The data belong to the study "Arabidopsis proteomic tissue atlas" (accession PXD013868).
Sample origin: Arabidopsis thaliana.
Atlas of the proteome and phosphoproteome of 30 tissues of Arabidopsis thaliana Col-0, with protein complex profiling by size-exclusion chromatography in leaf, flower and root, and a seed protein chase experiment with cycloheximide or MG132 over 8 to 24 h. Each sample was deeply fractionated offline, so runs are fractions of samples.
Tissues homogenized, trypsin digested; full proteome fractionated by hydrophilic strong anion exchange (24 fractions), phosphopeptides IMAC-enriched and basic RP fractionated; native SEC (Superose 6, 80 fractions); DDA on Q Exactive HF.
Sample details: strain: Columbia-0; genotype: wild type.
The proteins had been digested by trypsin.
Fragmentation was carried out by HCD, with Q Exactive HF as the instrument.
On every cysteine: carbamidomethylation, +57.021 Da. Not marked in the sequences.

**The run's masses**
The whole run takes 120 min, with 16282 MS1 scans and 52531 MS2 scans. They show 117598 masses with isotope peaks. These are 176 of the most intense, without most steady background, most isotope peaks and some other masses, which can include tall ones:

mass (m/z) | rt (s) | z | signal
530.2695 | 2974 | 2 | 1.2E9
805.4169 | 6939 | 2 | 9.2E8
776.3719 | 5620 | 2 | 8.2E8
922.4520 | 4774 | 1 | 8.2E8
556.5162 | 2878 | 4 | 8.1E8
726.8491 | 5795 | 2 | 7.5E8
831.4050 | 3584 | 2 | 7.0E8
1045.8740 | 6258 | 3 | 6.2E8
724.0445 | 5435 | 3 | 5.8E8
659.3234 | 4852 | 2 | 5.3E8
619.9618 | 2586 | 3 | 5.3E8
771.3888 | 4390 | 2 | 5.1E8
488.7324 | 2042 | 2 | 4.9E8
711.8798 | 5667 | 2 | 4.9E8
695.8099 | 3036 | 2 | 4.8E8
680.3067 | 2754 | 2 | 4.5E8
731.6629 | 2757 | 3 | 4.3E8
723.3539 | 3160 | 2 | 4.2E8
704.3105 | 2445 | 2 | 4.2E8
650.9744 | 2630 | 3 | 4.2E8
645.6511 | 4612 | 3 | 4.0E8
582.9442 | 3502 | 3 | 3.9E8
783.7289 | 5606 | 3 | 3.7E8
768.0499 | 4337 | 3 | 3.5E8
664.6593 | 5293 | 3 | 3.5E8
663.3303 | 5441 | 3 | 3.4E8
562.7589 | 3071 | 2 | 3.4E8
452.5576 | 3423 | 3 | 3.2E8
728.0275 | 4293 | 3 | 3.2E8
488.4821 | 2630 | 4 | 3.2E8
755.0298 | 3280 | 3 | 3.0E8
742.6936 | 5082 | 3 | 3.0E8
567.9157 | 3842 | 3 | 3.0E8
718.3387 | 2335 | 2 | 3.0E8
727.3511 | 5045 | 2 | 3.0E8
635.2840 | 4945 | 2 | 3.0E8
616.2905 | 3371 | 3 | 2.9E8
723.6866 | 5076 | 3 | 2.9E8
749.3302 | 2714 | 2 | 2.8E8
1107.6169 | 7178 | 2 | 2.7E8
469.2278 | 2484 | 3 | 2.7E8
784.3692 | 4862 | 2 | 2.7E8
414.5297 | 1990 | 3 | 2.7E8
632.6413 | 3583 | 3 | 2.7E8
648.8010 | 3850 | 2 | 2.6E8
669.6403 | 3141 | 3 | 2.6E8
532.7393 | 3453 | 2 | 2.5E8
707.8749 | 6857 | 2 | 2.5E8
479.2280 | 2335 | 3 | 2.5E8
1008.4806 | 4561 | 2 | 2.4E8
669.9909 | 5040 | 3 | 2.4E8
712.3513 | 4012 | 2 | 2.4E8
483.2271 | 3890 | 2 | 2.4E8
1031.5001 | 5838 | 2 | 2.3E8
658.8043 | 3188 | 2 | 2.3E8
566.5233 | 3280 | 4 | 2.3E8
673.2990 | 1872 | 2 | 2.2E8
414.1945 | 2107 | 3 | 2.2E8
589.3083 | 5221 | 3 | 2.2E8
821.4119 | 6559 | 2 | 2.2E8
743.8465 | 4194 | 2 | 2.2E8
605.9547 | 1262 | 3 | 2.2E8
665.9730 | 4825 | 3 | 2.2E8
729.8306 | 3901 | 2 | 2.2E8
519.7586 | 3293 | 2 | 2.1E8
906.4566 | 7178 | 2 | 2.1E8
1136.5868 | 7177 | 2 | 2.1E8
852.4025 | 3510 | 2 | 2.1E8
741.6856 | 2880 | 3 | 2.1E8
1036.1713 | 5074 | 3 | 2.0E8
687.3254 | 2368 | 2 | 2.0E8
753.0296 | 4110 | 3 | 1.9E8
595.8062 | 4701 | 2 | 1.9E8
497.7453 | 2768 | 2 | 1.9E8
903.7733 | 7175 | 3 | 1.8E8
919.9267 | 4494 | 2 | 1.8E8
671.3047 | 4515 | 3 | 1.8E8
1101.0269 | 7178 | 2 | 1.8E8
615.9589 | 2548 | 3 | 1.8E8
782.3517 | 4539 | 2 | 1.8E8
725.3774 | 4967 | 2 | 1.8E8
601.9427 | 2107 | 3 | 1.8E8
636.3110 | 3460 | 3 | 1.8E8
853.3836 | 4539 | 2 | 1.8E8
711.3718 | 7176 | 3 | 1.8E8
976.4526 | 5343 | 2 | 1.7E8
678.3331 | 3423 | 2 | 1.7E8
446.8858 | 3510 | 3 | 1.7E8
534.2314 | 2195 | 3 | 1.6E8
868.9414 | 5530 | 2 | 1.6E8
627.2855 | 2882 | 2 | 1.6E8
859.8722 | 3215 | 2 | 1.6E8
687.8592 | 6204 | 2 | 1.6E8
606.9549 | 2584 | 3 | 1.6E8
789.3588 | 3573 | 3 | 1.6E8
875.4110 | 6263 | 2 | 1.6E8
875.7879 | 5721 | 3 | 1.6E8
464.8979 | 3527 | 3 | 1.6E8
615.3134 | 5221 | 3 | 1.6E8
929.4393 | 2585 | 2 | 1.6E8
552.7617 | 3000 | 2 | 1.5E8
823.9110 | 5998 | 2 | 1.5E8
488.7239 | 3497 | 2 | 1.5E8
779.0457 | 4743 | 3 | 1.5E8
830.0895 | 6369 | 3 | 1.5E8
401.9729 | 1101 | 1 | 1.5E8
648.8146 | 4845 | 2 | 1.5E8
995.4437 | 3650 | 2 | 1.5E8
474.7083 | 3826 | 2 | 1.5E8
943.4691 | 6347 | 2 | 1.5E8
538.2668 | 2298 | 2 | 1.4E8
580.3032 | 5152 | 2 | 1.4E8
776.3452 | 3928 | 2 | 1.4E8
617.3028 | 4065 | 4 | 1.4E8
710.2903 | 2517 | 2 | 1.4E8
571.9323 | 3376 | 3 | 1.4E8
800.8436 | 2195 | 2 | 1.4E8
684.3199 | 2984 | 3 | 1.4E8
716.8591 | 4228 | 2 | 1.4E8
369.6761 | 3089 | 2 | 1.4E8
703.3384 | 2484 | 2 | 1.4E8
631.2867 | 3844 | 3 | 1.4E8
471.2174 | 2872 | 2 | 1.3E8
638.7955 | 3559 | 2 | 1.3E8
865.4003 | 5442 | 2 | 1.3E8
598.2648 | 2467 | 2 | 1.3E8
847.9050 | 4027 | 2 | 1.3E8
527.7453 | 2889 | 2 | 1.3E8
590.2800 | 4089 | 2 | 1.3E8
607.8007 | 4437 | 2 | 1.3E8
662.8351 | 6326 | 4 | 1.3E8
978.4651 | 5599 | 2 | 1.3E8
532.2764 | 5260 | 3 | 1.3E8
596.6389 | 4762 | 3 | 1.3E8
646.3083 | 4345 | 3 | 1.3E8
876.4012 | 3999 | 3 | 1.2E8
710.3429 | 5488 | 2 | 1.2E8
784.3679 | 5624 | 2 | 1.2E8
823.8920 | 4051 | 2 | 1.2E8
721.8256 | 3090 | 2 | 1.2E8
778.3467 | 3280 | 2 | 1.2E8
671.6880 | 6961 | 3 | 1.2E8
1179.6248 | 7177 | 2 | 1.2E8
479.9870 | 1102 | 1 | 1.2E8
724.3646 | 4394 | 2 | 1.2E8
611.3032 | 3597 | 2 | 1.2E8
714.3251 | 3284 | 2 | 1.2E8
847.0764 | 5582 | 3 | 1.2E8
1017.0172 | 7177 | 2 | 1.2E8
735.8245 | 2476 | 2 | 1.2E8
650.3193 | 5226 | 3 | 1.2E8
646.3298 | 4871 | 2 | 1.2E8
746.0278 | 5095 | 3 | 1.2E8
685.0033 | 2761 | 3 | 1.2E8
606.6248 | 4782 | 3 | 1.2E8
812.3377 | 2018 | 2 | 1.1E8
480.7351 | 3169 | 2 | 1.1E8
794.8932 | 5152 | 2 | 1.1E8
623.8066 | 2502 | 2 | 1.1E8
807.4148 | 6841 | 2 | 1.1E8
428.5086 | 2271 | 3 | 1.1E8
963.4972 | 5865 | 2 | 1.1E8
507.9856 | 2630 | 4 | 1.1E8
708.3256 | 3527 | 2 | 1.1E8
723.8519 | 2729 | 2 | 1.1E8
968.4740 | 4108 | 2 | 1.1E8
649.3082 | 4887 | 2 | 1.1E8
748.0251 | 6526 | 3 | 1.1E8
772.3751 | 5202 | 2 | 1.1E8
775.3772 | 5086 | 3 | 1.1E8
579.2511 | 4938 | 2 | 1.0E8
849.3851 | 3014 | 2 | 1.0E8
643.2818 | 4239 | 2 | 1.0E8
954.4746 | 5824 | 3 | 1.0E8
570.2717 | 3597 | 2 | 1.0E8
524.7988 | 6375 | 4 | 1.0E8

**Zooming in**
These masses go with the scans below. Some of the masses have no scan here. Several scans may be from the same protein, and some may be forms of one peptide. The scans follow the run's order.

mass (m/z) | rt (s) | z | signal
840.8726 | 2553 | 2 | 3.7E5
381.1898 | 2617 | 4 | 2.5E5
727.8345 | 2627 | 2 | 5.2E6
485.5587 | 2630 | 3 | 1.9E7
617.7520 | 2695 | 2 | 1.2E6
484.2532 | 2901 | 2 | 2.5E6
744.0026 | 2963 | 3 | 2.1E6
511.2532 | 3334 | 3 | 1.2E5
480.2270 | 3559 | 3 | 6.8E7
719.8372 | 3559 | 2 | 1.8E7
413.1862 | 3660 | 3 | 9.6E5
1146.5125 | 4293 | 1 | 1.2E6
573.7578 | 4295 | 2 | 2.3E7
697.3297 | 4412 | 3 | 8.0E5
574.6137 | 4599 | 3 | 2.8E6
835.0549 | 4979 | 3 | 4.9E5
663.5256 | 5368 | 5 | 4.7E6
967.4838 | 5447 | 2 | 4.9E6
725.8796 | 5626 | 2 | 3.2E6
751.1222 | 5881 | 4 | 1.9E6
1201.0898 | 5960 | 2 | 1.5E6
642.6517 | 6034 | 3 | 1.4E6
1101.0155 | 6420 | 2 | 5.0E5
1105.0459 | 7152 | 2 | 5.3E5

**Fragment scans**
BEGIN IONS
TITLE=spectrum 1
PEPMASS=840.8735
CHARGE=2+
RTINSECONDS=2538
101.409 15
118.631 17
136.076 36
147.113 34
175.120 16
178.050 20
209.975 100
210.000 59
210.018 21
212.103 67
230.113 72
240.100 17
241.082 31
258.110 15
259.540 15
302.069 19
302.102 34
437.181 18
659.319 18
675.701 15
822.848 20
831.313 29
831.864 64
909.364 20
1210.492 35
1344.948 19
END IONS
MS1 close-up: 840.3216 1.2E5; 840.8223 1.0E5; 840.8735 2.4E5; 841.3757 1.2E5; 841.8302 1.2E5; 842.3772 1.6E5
Best hit: QTIQTAEDEEVM(+15.99)DR (probable)
Peak identities: {"y1+": 175.120, "y3+": 437.181, "y7+": 909.364, "y10+": 1210.492, "b2+": 230.113, "b2-H2O+": 212.103, "prec-H2O++": 831.864}

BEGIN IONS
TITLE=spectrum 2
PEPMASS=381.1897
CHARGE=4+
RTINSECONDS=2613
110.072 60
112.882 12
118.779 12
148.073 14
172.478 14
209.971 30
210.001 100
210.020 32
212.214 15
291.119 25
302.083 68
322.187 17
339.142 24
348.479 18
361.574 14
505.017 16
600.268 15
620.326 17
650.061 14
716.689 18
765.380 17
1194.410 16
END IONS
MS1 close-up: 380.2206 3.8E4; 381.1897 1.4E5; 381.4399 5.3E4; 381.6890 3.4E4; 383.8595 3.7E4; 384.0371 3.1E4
Best hit: HSNIPAHVSPCFR (probable)
Peak identities: {"y2+": 322.187, "y6+": 765.380, "b3+": 339.142, "b6+": 620.326, "imm. H": 110.072}

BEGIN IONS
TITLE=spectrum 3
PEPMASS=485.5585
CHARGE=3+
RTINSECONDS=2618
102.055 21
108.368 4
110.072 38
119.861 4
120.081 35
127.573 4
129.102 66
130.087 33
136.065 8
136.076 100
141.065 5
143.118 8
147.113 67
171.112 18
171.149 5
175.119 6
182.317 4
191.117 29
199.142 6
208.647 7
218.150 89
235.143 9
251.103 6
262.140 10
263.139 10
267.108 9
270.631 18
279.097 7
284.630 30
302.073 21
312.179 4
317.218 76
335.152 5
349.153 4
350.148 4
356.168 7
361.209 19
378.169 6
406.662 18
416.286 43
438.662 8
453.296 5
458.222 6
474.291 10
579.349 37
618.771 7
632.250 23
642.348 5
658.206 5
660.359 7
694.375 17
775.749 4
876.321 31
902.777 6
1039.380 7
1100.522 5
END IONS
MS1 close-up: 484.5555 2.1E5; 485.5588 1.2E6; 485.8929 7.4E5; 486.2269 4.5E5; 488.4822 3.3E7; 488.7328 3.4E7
Best hit: AFHEM(+15.99)EDYVVAK (confident)
Peak identities: {"y1+": 147.113, "y2+": 218.150, "y3+": 317.218, "y4+": 416.286, "y4++": 208.647, "y5+": 579.349, "y6+": 694.375, "b3+": 356.168, "b5+": 632.250, "b7+": 876.321, "b7++": 438.662, "b8+": 1039.380, "y1-H2O+": 129.102, "y1-NH3+": 130.087, "a2+": 191.117, "internal-VA-CO": 143.118, "internal-VA": 171.112, "internal-VV-CO": 171.149, "internal-VV": 199.142, "internal-YV-CO": 235.143, "internal-DY-CO": 251.103, "internal-YV": 263.139, "internal-HE": 267.108, "internal-DY": 279.097, "imm. E": 102.055, "imm. H": 110.072, "imm. F": 120.081, "imm. Y": 136.076}

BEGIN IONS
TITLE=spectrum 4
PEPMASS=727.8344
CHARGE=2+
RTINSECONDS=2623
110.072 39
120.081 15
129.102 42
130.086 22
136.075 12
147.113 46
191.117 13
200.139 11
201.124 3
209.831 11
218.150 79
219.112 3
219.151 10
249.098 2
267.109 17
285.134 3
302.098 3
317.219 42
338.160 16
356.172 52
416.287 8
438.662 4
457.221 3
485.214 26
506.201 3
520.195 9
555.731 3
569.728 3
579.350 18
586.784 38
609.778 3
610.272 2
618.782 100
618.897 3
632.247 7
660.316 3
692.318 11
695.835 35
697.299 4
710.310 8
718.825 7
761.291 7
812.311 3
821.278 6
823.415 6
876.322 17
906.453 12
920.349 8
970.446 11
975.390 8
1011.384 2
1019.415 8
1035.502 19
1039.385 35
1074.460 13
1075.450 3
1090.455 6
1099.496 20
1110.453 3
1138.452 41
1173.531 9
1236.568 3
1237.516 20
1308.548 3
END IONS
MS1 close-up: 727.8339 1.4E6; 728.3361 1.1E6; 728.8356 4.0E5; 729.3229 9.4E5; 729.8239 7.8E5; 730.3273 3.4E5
The same neutral mass as scan 3, at another charge and at about the same time. Shared peaks include scan 3's b7+, b7++, b8+, y1+, y2+, y3+, y4+ and y5+.
Best hit: AFHEM(+15.99)EDYVVAK (confident)
Peak identities: {"y1+": 147.113, "y2+": 218.150, "y3+": 317.219, "y4+": 416.287, "y5+": 579.350, "y7+": 823.415, "y8+": 970.446, "y9+": 1099.496, "y10+": 1236.568, "y10++": 618.782, "y11++": 692.318, "b2+": 219.112, "b3+": 356.172, "b4+": 485.214, "b5+": 632.247, "b6+": 761.291, "b7+": 876.322, "b7++": 438.662, "b8+": 1039.385, "b8++": 520.195, "b9+": 1138.452, "b9++": 569.728, "b10+": 1237.516, "b11+": 1308.548, "y1-H2O+": 129.102, "y1-NH3+": 130.086, "y2-H2O+": 200.139, "y2-NH3+": 201.124, "y8-CH4SO+": 906.453, "y9-CH4SO+": 1035.502, "y10-CH4SO++": 586.784, "y10-H2O++": 609.778, "y10-NH3++": 610.272, "y11-CH4SO++": 660.316, "b3-H2O+": 338.160, "b8-CH4SO+": 975.390, "a2+": 191.117, "a4+": 457.221, "a8+": 1011.384, "a9+": 1110.453, "prec-CH4SO++": 695.835, "prec-H2O++": 718.825, "internal-HE-H2O": 249.098, "internal-HE": 267.109, "internal-FH": 285.134, "imm. H": 110.072, "imm. F": 120.081, "imm. Y": 136.075, "y2+ iso1": 219.151}

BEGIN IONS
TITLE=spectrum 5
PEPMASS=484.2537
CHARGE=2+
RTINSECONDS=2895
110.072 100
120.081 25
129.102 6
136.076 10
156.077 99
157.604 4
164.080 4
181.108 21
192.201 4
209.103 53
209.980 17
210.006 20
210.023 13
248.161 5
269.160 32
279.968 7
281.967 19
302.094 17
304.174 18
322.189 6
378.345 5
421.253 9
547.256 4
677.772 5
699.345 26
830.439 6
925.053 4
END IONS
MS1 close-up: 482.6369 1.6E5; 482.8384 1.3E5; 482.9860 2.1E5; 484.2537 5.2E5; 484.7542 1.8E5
Best hit: HALVYDIH (confident)
Peak identities: {"y1+": 156.077, "y2+": 269.160, "y4+": 547.256, "y7+": 830.439, "b2+": 209.103, "b3+": 322.189, "b4+": 421.253, "b6+": 699.345, "b3-H2O+": 304.174, "a2+": 181.108, "imm. H": 110.072, "imm. Y": 136.076}

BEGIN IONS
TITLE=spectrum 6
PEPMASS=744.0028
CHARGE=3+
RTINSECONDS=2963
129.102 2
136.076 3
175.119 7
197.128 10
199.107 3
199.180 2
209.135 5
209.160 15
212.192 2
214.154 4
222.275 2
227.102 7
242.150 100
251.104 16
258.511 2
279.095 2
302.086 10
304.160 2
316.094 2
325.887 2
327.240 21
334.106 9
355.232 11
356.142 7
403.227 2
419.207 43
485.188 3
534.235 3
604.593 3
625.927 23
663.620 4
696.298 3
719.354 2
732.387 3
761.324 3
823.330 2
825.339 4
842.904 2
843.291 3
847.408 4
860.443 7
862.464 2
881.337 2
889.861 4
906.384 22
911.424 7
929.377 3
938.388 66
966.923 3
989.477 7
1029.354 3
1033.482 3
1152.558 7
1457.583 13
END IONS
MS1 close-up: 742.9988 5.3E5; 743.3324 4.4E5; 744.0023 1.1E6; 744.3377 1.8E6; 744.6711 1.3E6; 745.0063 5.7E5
Best hit: AGLLPEEENEDADQGKDPM(+15.99)R (confident)
Peak identities: {"y1+": 175.119, "y3+": 419.207, "y4+": 534.235, "y6+": 719.354, "y7+": 847.408, "y9+": 1033.482, "y12++": 696.298, "y14++": 825.339, "y15++": 889.861, "y16++": 938.388, "y17+++": 663.620, "b3+": 242.150, "b4+": 355.232, "y16-CH4SO++": 906.384, "y16-H2O++": 929.377, "a3+": 214.154, "a4+": 327.240, "internal-PE-CO": 199.107, "internal-PE": 227.102, "internal-PEE": 356.142, "internal-PEEE": 485.188}

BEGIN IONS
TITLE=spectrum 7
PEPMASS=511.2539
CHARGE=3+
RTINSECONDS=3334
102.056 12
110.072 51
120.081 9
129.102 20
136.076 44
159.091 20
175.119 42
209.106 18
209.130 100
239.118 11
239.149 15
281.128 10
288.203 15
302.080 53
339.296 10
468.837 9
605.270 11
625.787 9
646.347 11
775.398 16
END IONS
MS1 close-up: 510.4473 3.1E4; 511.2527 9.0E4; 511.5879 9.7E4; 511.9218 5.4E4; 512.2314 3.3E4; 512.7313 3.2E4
Best hit: not identified

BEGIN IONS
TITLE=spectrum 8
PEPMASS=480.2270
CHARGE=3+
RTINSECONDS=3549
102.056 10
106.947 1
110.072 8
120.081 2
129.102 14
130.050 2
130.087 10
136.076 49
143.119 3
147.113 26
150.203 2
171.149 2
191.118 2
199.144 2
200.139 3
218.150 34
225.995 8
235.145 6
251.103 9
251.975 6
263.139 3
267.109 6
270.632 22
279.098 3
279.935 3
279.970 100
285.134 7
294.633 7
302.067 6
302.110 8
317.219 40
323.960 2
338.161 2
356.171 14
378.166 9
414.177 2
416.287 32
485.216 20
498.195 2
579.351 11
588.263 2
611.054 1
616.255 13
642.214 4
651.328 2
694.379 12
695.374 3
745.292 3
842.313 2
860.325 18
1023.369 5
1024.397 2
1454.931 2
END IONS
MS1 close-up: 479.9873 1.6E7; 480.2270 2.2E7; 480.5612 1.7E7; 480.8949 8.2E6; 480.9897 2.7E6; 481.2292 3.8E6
Compared with scan 3, the neutral mass is about 15.99 Da lighter. The peaks in common include scan 3's b3+, y1+, y2+, y3+, y4+, y5+ and y6+. Shifted by that mass: scan 3's b5+ to 616.255, b7+ to 860.325.
Best hit: AFHEMEDYVVAK (confident)
Peak identities: {"y1+": 147.113, "y2+": 218.150, "y3+": 317.219, "y4+": 416.287, "y5+": 579.351, "y6+": 694.379, "b3+": 356.171, "b4+": 485.216, "b5+": 616.255, "b6+": 745.292, "b7+": 860.325, "y1-H2O+": 129.102, "y1-NH3+": 130.087, "y2-H2O+": 200.139, "b3-H2O+": 338.161, "b7-H2O+": 842.313, "a2+": 191.118, "a5+": 588.263, "internal-VV-CO": 171.149, "internal-VV": 199.144, "internal-YV-CO": 235.145, "internal-DY-CO": 251.103, "internal-YV": 263.139, "internal-HE": 267.109, "internal-DY": 279.098, "internal-FH": 285.134, "internal-DYV": 378.166, "internal-FHE": 414.177, "imm. E": 102.056, "imm. H": 110.072, "imm. F": 120.081, "imm. Y": 136.076}

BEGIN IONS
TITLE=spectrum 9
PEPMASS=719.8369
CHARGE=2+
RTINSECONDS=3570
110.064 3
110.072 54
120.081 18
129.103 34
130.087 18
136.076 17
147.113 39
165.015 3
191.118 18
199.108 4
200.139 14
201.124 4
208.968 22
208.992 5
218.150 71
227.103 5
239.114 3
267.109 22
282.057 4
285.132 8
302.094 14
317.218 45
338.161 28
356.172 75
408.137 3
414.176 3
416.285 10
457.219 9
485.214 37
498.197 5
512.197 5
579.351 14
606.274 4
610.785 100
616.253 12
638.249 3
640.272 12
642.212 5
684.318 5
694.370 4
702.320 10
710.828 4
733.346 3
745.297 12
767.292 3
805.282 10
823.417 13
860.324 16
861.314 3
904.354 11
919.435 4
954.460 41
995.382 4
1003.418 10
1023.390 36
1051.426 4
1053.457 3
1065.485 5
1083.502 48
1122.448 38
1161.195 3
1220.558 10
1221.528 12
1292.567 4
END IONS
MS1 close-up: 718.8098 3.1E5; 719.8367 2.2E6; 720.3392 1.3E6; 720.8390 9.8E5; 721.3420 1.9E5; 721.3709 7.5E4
Same neutral mass as scan 8, in a different charge state and at about the same time. Recurring here: scan 8's b6+, b7+, y1+, y2+, y3+, y4+, y5+ and y6+.
Best hit: AFHEMEDYVVAK (confident)
Peak identities: {"y1+": 147.113, "y2+": 218.150, "y3+": 317.218, "y4+": 416.285, "y5+": 579.351, "y6+": 694.370, "y7+": 823.417, "y8+": 954.460, "y9+": 1083.502, "y10+": 1220.558, "y10++": 610.785, "y11++": 684.318, "b3+": 356.172, "b4+": 485.214, "b5+": 616.253, "b6+": 745.297, "b7+": 860.324, "b8+": 1023.390, "b8++": 512.197, "b9+": 1122.448, "b10+": 1221.528, "b11+": 1292.567, "y1-H2O+": 129.103, "y1-NH3+": 130.087, "y2-H2O+": 200.139, "y2-NH3+": 201.124, "y9-H2O+": 1065.485, "b3-H2O+": 338.161, "a2+": 191.118, "a4+": 457.219, "prec-H2O++": 710.828, "internal-HE-CO": 239.114, "internal-HE": 267.109, "internal-FHE": 414.176, "imm. H": 110.072, "imm. F": 120.081, "imm. Y": 136.076}

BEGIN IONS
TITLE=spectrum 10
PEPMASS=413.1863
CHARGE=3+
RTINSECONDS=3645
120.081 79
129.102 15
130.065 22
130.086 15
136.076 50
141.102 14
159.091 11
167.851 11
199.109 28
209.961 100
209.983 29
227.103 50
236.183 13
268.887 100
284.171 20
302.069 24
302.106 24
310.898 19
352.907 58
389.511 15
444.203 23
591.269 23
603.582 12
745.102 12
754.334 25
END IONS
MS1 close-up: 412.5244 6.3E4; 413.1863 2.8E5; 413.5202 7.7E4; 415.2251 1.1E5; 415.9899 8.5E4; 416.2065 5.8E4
Best hit: APEWYFCHK (confident)
Peak identities: {"y2+": 284.171, "y3+": 444.203, "y4+": 591.269, "y5+": 754.334, "y8+++": 389.511, "y1-H2O+": 129.102, "y1-NH3+": 130.086, "a2+": 141.102, "imm. F": 120.081, "imm. Y": 136.076, "imm. W": 159.091}

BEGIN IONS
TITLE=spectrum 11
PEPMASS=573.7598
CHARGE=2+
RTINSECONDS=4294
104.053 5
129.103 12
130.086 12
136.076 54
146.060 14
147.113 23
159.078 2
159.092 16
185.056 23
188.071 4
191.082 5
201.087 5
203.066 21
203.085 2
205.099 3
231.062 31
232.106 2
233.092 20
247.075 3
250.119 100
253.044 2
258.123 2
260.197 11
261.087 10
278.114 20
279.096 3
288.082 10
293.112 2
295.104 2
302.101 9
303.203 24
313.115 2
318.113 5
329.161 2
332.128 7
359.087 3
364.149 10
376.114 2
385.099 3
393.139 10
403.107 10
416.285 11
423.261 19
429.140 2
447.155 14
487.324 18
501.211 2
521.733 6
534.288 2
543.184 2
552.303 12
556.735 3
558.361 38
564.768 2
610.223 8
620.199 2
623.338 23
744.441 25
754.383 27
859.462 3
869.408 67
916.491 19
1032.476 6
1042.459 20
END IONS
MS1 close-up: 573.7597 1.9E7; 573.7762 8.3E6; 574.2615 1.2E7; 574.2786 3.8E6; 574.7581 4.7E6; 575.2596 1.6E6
Best hit: NYDMAEYLK (confident)
Peak identities: {"y1+": 147.113, "y2+": 260.197, "y3+": 423.261, "y4+": 552.303, "y5+": 623.338, "y6+": 754.383, "y7+": 869.408, "y8+": 1032.476, "b2+": 278.114, "b3+": 393.139, "y1-H2O+": 129.103, "y1-NH3+": 130.086, "y4-H2O+": 534.288, "b2-NH3+": 261.087, "b3-NH3+": 376.114, "a2+": 250.119, "internal-AE": 201.087, "internal-MA": 203.085, "internal-DM": 247.075, "internal-YD": 279.096, "internal-EY": 293.112, "internal-DMA": 318.113, "internal-MAE": 332.128, "internal-AEY": 364.149, "internal-DMAE": 447.155, "imm. M": 104.053, "imm. Y": 136.076}
Likely interfering peptide: DDGDWAAIGVK (2+), giving b2+ 231.062, b3+ 288.082, y3+ 303.203, b4+ 403.107, y4+ 416.285, y5+ 487.324, y6+ 558.361, y7+ 744.441, y8+ 859.462, y9+ 916.491

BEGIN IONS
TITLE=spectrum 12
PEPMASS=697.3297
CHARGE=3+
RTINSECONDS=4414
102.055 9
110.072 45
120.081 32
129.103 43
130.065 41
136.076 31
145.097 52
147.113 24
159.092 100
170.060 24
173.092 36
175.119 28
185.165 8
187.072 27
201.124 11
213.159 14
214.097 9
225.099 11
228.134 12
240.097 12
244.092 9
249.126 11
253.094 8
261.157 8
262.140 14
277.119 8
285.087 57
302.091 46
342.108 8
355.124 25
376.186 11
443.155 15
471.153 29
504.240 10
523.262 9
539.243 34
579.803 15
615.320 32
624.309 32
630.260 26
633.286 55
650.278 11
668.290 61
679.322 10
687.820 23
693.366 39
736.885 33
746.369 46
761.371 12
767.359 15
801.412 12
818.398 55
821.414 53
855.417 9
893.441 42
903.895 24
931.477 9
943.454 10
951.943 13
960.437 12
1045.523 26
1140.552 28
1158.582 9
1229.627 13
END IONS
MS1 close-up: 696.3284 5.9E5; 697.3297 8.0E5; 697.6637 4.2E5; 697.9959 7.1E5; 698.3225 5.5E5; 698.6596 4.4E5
Best hit: WDGEESGVALNIGHGSASFR as its M+1 isotope (confident)
Peak identities: {"y1+": 175.119, "y6+": 624.309, "y7+": 761.371, "y8+": 818.398, "y9+": 931.477, "y10+": 1045.523, "y10++": 523.262, "y11+": 1158.582, "y11++": 579.803, "y12+": 1229.627, "y12++": 615.320, "y14++": 693.366, "y15++": 736.885, "y16++": 801.412, "y19++": 951.943, "y19-NH3++": 943.454, "internal-GVA": 228.134, "imm. E": 102.055, "imm. H": 110.072, "imm. F": 120.081, "imm. W": 159.092}

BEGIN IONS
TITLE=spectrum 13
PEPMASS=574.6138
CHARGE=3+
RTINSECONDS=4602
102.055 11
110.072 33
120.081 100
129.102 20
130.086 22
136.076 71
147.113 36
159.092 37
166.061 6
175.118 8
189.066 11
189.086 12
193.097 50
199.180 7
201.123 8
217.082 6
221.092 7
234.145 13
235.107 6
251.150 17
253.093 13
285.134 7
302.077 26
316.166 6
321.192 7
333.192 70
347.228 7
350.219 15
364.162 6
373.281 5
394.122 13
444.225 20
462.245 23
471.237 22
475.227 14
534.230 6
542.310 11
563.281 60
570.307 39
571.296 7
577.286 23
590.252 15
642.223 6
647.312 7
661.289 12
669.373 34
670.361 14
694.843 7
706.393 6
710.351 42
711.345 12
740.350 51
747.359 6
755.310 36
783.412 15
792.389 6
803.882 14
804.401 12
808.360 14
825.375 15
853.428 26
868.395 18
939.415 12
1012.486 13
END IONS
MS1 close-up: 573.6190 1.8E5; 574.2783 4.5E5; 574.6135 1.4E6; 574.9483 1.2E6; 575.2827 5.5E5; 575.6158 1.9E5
Best hit: GYIHVVNNDFTEWK (confident)
Peak identities: {"y1+": 147.113, "y2+": 333.192, "y4+": 563.281, "y5+": 710.351, "y6+": 825.375, "y7+": 939.415, "y11++": 694.843, "b2+": 221.092, "b4+": 471.237, "b5+": 570.307, "b6+": 669.373, "b7+": 783.412, "b9+": 1012.486, "y1-H2O+": 129.102, "y1-NH3+": 130.086, "y3-H2O+": 444.225, "y6-NH3+": 808.360, "b3-H2O+": 316.166, "a2+": 193.097, "a5+": 542.310, "internal-IH": 251.150, "internal-IHV": 350.219, "imm. E": 102.055, "imm. H": 110.072, "imm. F": 120.081, "imm. Y": 136.076, "imm. W": 159.092}

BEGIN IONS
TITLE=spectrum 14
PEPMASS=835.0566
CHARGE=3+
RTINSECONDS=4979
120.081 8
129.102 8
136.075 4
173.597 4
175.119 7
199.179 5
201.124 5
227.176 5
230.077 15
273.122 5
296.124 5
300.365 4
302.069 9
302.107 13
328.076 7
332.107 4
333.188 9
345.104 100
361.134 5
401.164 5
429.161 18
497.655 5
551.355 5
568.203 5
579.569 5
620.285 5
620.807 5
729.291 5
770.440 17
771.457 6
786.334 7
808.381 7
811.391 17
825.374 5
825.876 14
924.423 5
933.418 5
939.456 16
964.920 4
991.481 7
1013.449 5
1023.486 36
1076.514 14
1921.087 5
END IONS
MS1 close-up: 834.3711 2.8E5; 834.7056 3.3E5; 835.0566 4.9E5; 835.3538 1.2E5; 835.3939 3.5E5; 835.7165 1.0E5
Best hit: DNDLPTDSPYM(+15.99)ATGTLEDYKLK (possible)
Peak identities: {"y4+": 551.355, "y18++": 1023.486, "b2+": 230.077, "b3+": 345.104, "y1-H2O+": 129.102, "b3-NH3+": 328.076, "internal-PTDS": 401.164, "imm. Y": 136.075}

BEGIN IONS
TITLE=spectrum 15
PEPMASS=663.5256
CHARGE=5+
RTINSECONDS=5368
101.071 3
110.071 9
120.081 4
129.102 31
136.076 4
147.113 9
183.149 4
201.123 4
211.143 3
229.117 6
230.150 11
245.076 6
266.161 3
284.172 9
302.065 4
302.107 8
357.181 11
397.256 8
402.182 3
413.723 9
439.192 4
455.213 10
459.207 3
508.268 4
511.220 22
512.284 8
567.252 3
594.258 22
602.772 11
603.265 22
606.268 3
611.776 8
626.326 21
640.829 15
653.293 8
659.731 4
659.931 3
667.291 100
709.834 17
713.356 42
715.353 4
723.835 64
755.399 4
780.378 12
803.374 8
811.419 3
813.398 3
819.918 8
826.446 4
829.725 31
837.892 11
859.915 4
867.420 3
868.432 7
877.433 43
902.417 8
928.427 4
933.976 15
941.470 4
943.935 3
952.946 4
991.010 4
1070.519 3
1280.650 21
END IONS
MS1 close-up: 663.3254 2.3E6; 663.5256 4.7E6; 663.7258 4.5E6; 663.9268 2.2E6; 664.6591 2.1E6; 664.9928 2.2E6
Best hit: ERDSFDRDPSQLLDETKPLEDLSNDLHK as its M+1 isotope (confident)
Peak identities: {"y1+": 147.113, "y2+": 284.172, "y3+": 397.256, "y4+": 512.284, "y5+": 626.326, "y6+": 713.356, "y6++": 357.181, "y7+": 826.446, "y7++": 413.723, "y8+": 941.470, "y9+": 1070.519, "y11+": 1280.650, "y11++": 640.829, "y13++": 755.399, "y14++": 819.918, "y15++": 877.433, "y16++": 933.976, "b8++": 511.220, "b10++": 603.265, "b11++": 667.291, "b12++": 723.835, "b13++": 780.378, "b14++": 837.892, "b15++": 902.417, "b16++": 952.946, "b21+++": 829.725, "b22+++": 867.420, "y1-H2O+": 129.102, "y2-H2O+": 266.161, "y15-H2O++": 868.432, "b10-H2O++": 594.258, "b16-H2O++": 943.935, "prec-H2O^5": 659.731, "internal-PL-CO": 183.149, "internal-LS": 201.123, "internal-PL": 211.143, "internal-LD": 229.117, "internal-TK": 230.150, "internal-DE": 245.076, "internal-PLED": 455.213, "internal-LDET": 459.207, "imm. Q": 101.071, "imm. H": 110.071, "imm. F": 120.081, "prec-H2O^5 iso1": 659.931}

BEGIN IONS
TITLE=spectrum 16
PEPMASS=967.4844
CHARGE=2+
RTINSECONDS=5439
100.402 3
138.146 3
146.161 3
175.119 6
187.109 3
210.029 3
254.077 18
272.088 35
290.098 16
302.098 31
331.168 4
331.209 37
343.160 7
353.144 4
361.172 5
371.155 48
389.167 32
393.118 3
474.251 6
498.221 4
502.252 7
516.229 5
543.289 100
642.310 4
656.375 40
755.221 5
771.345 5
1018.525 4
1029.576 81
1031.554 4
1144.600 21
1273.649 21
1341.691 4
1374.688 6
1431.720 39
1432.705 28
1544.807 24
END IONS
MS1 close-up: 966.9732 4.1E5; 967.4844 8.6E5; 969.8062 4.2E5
Best hit: DSSVLGTEDPYLLPDGVR as its M+1 isotope (confident)
Peak identities: {"y1+": 175.119, "y3+": 331.209, "y5+": 543.289, "y6+": 656.375, "y9+": 1029.576, "y10+": 1144.600, "y11+": 1273.649, "y12+": 1374.688, "y13+": 1431.720, "y14+": 1544.807, "b3+": 290.098, "b4+": 389.167, "b5+": 502.252, "b3-H2O+": 272.088, "b4-H2O+": 371.155, "b7-H2O+": 642.310, "b8-H2O+": 771.345, "a4+": 361.172, "internal-SV": 187.109}

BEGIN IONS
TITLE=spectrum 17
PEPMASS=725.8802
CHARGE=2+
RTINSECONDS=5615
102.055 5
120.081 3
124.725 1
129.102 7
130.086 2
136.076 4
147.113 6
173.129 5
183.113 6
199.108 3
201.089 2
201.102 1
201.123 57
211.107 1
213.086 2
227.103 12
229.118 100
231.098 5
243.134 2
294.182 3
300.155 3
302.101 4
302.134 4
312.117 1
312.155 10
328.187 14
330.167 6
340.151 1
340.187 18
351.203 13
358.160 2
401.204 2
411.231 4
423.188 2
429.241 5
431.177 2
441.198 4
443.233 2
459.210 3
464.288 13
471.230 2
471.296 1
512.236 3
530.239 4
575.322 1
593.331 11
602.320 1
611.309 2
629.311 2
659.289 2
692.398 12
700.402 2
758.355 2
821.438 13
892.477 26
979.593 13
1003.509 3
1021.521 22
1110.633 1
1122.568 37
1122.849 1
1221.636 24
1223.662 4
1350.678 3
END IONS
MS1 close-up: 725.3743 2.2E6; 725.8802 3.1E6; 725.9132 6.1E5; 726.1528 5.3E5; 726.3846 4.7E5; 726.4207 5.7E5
Best hit: VEVTEAEVELGFK as its M+1 isotope (probable)
Peak identities: {"y1+": 147.113, "y2+": 294.182, "y3+": 351.203, "y4+": 464.288, "y5+": 593.331, "y6+": 692.398, "y7+": 821.438, "y8+": 892.477, "y9+": 1021.521, "y10+": 1122.568, "y11+": 1221.636, "y12+": 1350.678, "b2+": 229.118, "b3+": 328.187, "b6+": 629.311, "b7+": 758.355, "y1-H2O+": 129.102, "y1-NH3+": 130.086, "y5-H2O+": 575.322, "y9-H2O+": 1003.509, "y11-H2O++": 602.320, "b2-H2O+": 211.107, "b6-H2O+": 611.309, "a2+": 201.123, "internal-EA": 201.089, "internal-TE-H2O": 213.086, "internal-TE": 231.098, "internal-EL": 243.134, "internal-AEV": 300.155, "internal-TEA": 302.134, "internal-EVT-H2O": 312.155, "internal-EVT": 330.167, "internal-EVE-H2O": 340.151, "internal-EVE": 358.160, "internal-VTEA": 401.204, "internal-TEAE": 431.177, "internal-EVTE": 459.210, "imm. E": 102.055, "imm. F": 120.081}

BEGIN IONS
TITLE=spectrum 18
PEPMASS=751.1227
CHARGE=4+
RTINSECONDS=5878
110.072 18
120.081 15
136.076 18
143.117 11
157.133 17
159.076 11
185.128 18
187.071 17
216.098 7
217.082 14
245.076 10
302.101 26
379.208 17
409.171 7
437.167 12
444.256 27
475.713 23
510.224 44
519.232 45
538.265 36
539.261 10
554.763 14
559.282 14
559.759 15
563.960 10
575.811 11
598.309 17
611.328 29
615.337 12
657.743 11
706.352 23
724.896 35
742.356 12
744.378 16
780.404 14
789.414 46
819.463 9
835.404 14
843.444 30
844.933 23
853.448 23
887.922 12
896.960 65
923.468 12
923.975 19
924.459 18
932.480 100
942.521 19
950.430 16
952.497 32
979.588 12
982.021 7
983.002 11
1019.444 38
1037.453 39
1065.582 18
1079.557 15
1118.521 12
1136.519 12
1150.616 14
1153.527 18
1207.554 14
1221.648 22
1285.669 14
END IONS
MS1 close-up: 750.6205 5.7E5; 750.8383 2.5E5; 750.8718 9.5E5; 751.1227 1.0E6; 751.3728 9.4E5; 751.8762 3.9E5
Best hit: LASHEPAEDSVASQENIAAHVVEHVFGR as its M+2 isotope (confident)
Peak identities: {"y3+": 379.208, "y5+": 615.337, "y6+": 744.378, "y7+": 843.444, "y8+": 942.521, "y9+": 1079.557, "y10+": 1150.616, "y10++": 575.811, "y11+": 1221.648, "y11++": 611.328, "y13++": 724.896, "y14++": 789.414, "y15++": 853.448, "y16++": 896.960, "y16+++": 598.309, "y17++": 932.480, "y18++": 982.021, "b2+": 185.128, "b5+": 538.265, "b7+": 706.352, "b8+": 835.404, "b9+": 950.430, "b9++": 475.713, "b10+": 1037.453, "b10++": 519.232, "b11+": 1136.519, "b12+": 1207.554, "y14-H2O++": 780.404, "y15-NH3++": 844.933, "y17-H2O++": 923.468, "y17-NH3++": 923.975, "b10-H2O+": 1019.444, "b10-H2O++": 510.224, "b11-H2O+": 1118.521, "b11-H2O++": 559.759, "a2+": 157.133, "internal-AS": 159.076, "internal-SQ": 216.098, "internal-ED-CO": 217.082, "internal-ED": 245.076, "imm. H": 110.072, "imm. F": 120.081}

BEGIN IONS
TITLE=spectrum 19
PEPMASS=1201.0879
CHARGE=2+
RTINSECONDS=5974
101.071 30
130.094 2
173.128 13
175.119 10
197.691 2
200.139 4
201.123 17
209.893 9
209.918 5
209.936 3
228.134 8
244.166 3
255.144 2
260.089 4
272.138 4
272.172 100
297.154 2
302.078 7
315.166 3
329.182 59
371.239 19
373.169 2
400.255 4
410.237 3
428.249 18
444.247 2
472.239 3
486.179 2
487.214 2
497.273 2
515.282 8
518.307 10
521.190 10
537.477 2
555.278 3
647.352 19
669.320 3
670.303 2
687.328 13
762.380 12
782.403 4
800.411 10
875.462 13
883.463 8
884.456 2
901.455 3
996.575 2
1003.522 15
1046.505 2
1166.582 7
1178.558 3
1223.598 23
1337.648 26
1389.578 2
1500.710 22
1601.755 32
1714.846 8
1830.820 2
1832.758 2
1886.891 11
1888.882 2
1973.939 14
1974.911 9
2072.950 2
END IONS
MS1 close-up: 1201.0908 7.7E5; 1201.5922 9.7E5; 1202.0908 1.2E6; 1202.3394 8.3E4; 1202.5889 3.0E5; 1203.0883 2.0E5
Best hit: SLQVSGDITYNGYQLDEFVPR (confident)
Peak identities: {"y1+": 175.119, "y2+": 272.172, "y3+": 371.239, "y4+": 518.307, "y5+": 647.352, "y6+": 762.380, "y7+": 875.462, "y8+": 1003.522, "y9+": 1166.582, "y10+": 1223.598, "y11+": 1337.648, "y11++": 669.320, "y12+": 1500.710, "y13+": 1601.755, "y14+": 1714.846, "y16+": 1886.891, "y17+": 1973.939, "b2+": 201.123, "b3+": 329.182, "b4+": 428.249, "b5+": 515.282, "b7+": 687.328, "b8+": 800.411, "b9+": 901.455, "b11+": 1178.558, "y2-NH3+": 255.144, "b4-H2O+": 410.237, "b5-H2O+": 497.273, "b6-NH3+": 555.278, "b7-NH3+": 670.303, "b8-H2O+": 782.403, "b9-H2O+": 883.463, "b10-H2O+": 1046.505, "a2+": 173.128, "a4+": 400.255, "internal-QV-CO": 200.139, "internal-QV": 228.134, "internal-SGD": 260.089, "internal-QVS-H2O": 297.154, "internal-QVS": 315.166, "internal-SGDI": 373.169, "imm. Q": 101.071}

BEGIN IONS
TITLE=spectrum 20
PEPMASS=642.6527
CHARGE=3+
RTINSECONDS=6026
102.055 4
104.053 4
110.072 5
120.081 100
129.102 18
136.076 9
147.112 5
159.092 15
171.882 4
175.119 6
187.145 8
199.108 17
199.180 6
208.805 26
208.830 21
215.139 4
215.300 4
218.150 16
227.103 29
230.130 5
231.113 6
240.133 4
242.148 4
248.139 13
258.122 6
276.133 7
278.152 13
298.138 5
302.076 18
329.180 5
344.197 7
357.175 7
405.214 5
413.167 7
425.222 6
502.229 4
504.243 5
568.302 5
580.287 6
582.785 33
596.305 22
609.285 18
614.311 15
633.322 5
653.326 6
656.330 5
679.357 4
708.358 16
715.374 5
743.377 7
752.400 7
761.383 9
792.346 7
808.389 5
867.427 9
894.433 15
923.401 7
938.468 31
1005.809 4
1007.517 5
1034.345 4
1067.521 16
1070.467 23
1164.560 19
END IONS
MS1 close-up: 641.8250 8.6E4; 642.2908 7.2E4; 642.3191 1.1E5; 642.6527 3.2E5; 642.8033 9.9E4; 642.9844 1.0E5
Best hit: EKDAGIFPEADVDLFMK as its M+1 isotope (confident)
Peak identities: {"y1+": 147.112, "y2+": 278.152, "y3+": 425.222, "y5+": 653.326, "y6+": 752.400, "y7+": 867.427, "y8+": 938.468, "y9+": 1067.521, "y10+": 1164.560, "y10++": 582.785, "y11++": 656.330, "b6+": 614.311, "b7+": 761.383, "y1-H2O+": 129.102, "b2-H2O+": 240.133, "b6-H2O+": 596.305, "b7-H2O+": 743.377, "a1+": 102.055, "internal-PE-CO": 199.108, "internal-PE": 227.103, "internal-AGI": 242.148, "internal-PEA": 298.138, "internal-DAGI": 357.175, "internal-PEAD": 413.167, "imm. M": 104.053, "imm. F": 120.081}

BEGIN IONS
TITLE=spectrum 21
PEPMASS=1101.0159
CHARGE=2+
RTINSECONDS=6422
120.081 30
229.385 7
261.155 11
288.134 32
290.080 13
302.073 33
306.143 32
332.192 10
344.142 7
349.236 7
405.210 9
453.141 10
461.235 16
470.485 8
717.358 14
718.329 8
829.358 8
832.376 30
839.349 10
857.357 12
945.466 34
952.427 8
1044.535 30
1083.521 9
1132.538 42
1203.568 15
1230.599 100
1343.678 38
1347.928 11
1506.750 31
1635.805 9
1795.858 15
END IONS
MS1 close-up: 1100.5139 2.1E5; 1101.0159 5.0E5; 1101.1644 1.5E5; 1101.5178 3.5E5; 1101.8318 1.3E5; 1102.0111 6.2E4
Best hit: unidentified

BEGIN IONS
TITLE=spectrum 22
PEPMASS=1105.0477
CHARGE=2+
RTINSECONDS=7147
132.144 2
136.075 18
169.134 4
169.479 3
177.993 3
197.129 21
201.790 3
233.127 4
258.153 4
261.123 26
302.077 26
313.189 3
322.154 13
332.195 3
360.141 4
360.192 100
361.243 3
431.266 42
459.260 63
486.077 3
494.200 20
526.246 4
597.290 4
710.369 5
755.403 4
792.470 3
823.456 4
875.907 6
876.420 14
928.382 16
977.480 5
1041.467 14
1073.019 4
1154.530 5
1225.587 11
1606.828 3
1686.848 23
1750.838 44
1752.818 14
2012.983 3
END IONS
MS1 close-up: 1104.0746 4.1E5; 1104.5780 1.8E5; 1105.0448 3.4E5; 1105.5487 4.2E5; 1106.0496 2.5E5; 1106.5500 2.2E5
Best hit: VPYVPEGLEAIIFTADGDM(+15.99)R (probable)
Peak identities: {"y2+": 322.154, "y4+": 494.200, "y8+": 928.382, "y9+": 1041.467, "y11+": 1225.587, "y16+": 1750.838, "b2+": 197.129, "b3+": 360.192, "b4+": 459.260, "a2+": 169.134, "a3+": 332.195, "a4+": 431.266, "internal-PY-CO": 233.127, "internal-PY": 261.123, "internal-PEGLEA": 597.290, "imm. Y": 136.075}

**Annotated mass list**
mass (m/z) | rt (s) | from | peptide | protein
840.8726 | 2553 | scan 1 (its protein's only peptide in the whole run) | QTIQTAEDEEVM(+15.99)DR | RH18 (rests on one peptide)
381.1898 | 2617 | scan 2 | HSNIPAHVSPCFR | RPS11A (or a close relative)
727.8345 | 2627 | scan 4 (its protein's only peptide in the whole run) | AFHEM(+15.99)EDYVVAK | At3g15260 (rests on one peptide)
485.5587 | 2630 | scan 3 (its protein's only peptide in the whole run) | AFHEM(+15.99)EDYVVAK | At3g15260 (rests on one peptide)
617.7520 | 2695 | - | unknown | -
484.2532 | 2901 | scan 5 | HALVYDIH | EML1
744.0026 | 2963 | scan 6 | AGLLPEEENEDADQGKDPM(+15.99)R | ABCG36
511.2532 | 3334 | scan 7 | unknown | -
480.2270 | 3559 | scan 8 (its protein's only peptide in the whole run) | AFHEMEDYVVAK | At3g15260 (rests on one peptide)
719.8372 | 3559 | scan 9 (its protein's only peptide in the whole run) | AFHEMEDYVVAK | At3g15260 (rests on one peptide)
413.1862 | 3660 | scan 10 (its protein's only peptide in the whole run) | APEWYFCHK | CESA5 (or a close relative) (rests on one peptide)
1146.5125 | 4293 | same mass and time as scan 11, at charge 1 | NYDMAEYLK | RFC2
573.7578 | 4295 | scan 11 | NYDMAEYLK | RFC2
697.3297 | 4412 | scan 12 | WDGEESGVALNIGHGSASFR as its M+1 isotope | EML1
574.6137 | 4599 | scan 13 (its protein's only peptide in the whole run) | GYIHVVNNDFTEWK | PMR6 (rests on one peptide)
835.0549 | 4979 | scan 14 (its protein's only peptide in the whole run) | DNDLPTDSPYM(+15.99)ATGTLEDYKLK (uncertain) | hypothetical protein (A0A7G2E8B7), if the peptide is right (rests on one peptide)
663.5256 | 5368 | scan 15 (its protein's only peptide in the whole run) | ERDSFDRDPSQLLDETKPLEDLSNDLHK as its M+1 isotope | RLT1 (rests on one peptide)
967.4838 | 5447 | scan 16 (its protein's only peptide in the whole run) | DSSVLGTEDPYLLPDGVR as its M+1 isotope | RLT1 (rests on one peptide)
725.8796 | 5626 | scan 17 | VEVTEAEVELGFK as its M+1 isotope | At5g48480
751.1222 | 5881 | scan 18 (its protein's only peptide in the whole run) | LASHEPAEDSVASQENIAAHVVEHVFGR as its M+2 isotope | AP3BA (rests on one peptide)
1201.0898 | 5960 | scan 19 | SLQVSGDITYNGYQLDEFVPR | ABCG36
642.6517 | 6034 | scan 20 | EKDAGIFPEADVDLFMK as its M+1 isotope | ABCG36 (or a close relative)
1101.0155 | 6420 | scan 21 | unknown | -
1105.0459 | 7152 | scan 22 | VPYVPEGLEAIIFTADGDM(+15.99)R | RFC2

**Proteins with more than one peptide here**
- Scans 5 and 12: 2 peptides of Protein EMSY-LIKE 1 (EML1, Q9C7C4). These scans cover residues 166-173 and 194-213 of its 327 residues.
- Scans 6, 19 and 20: 3 peptides of ABC transporter G family member 36 (ABCG36, Q9XIE2). These scans cover residues 224-244, 289-305 and 802-821 of its 1469 residues. 1 of the peptides could also come from a close relative.
- Scans 11 and 22: 2 peptides of Replication factor C subunit 2 (RFC2, Q9CAM7). These scans cover residues 190-209 and 284-292 of its 333 residues.
- Scans 15 and 16: 2 peptides of Homeobox-DDT domain protein RLT1 (RLT1, F4HY56). These scans cover residues 337-354 and 1030-1057 of its 1705 residues.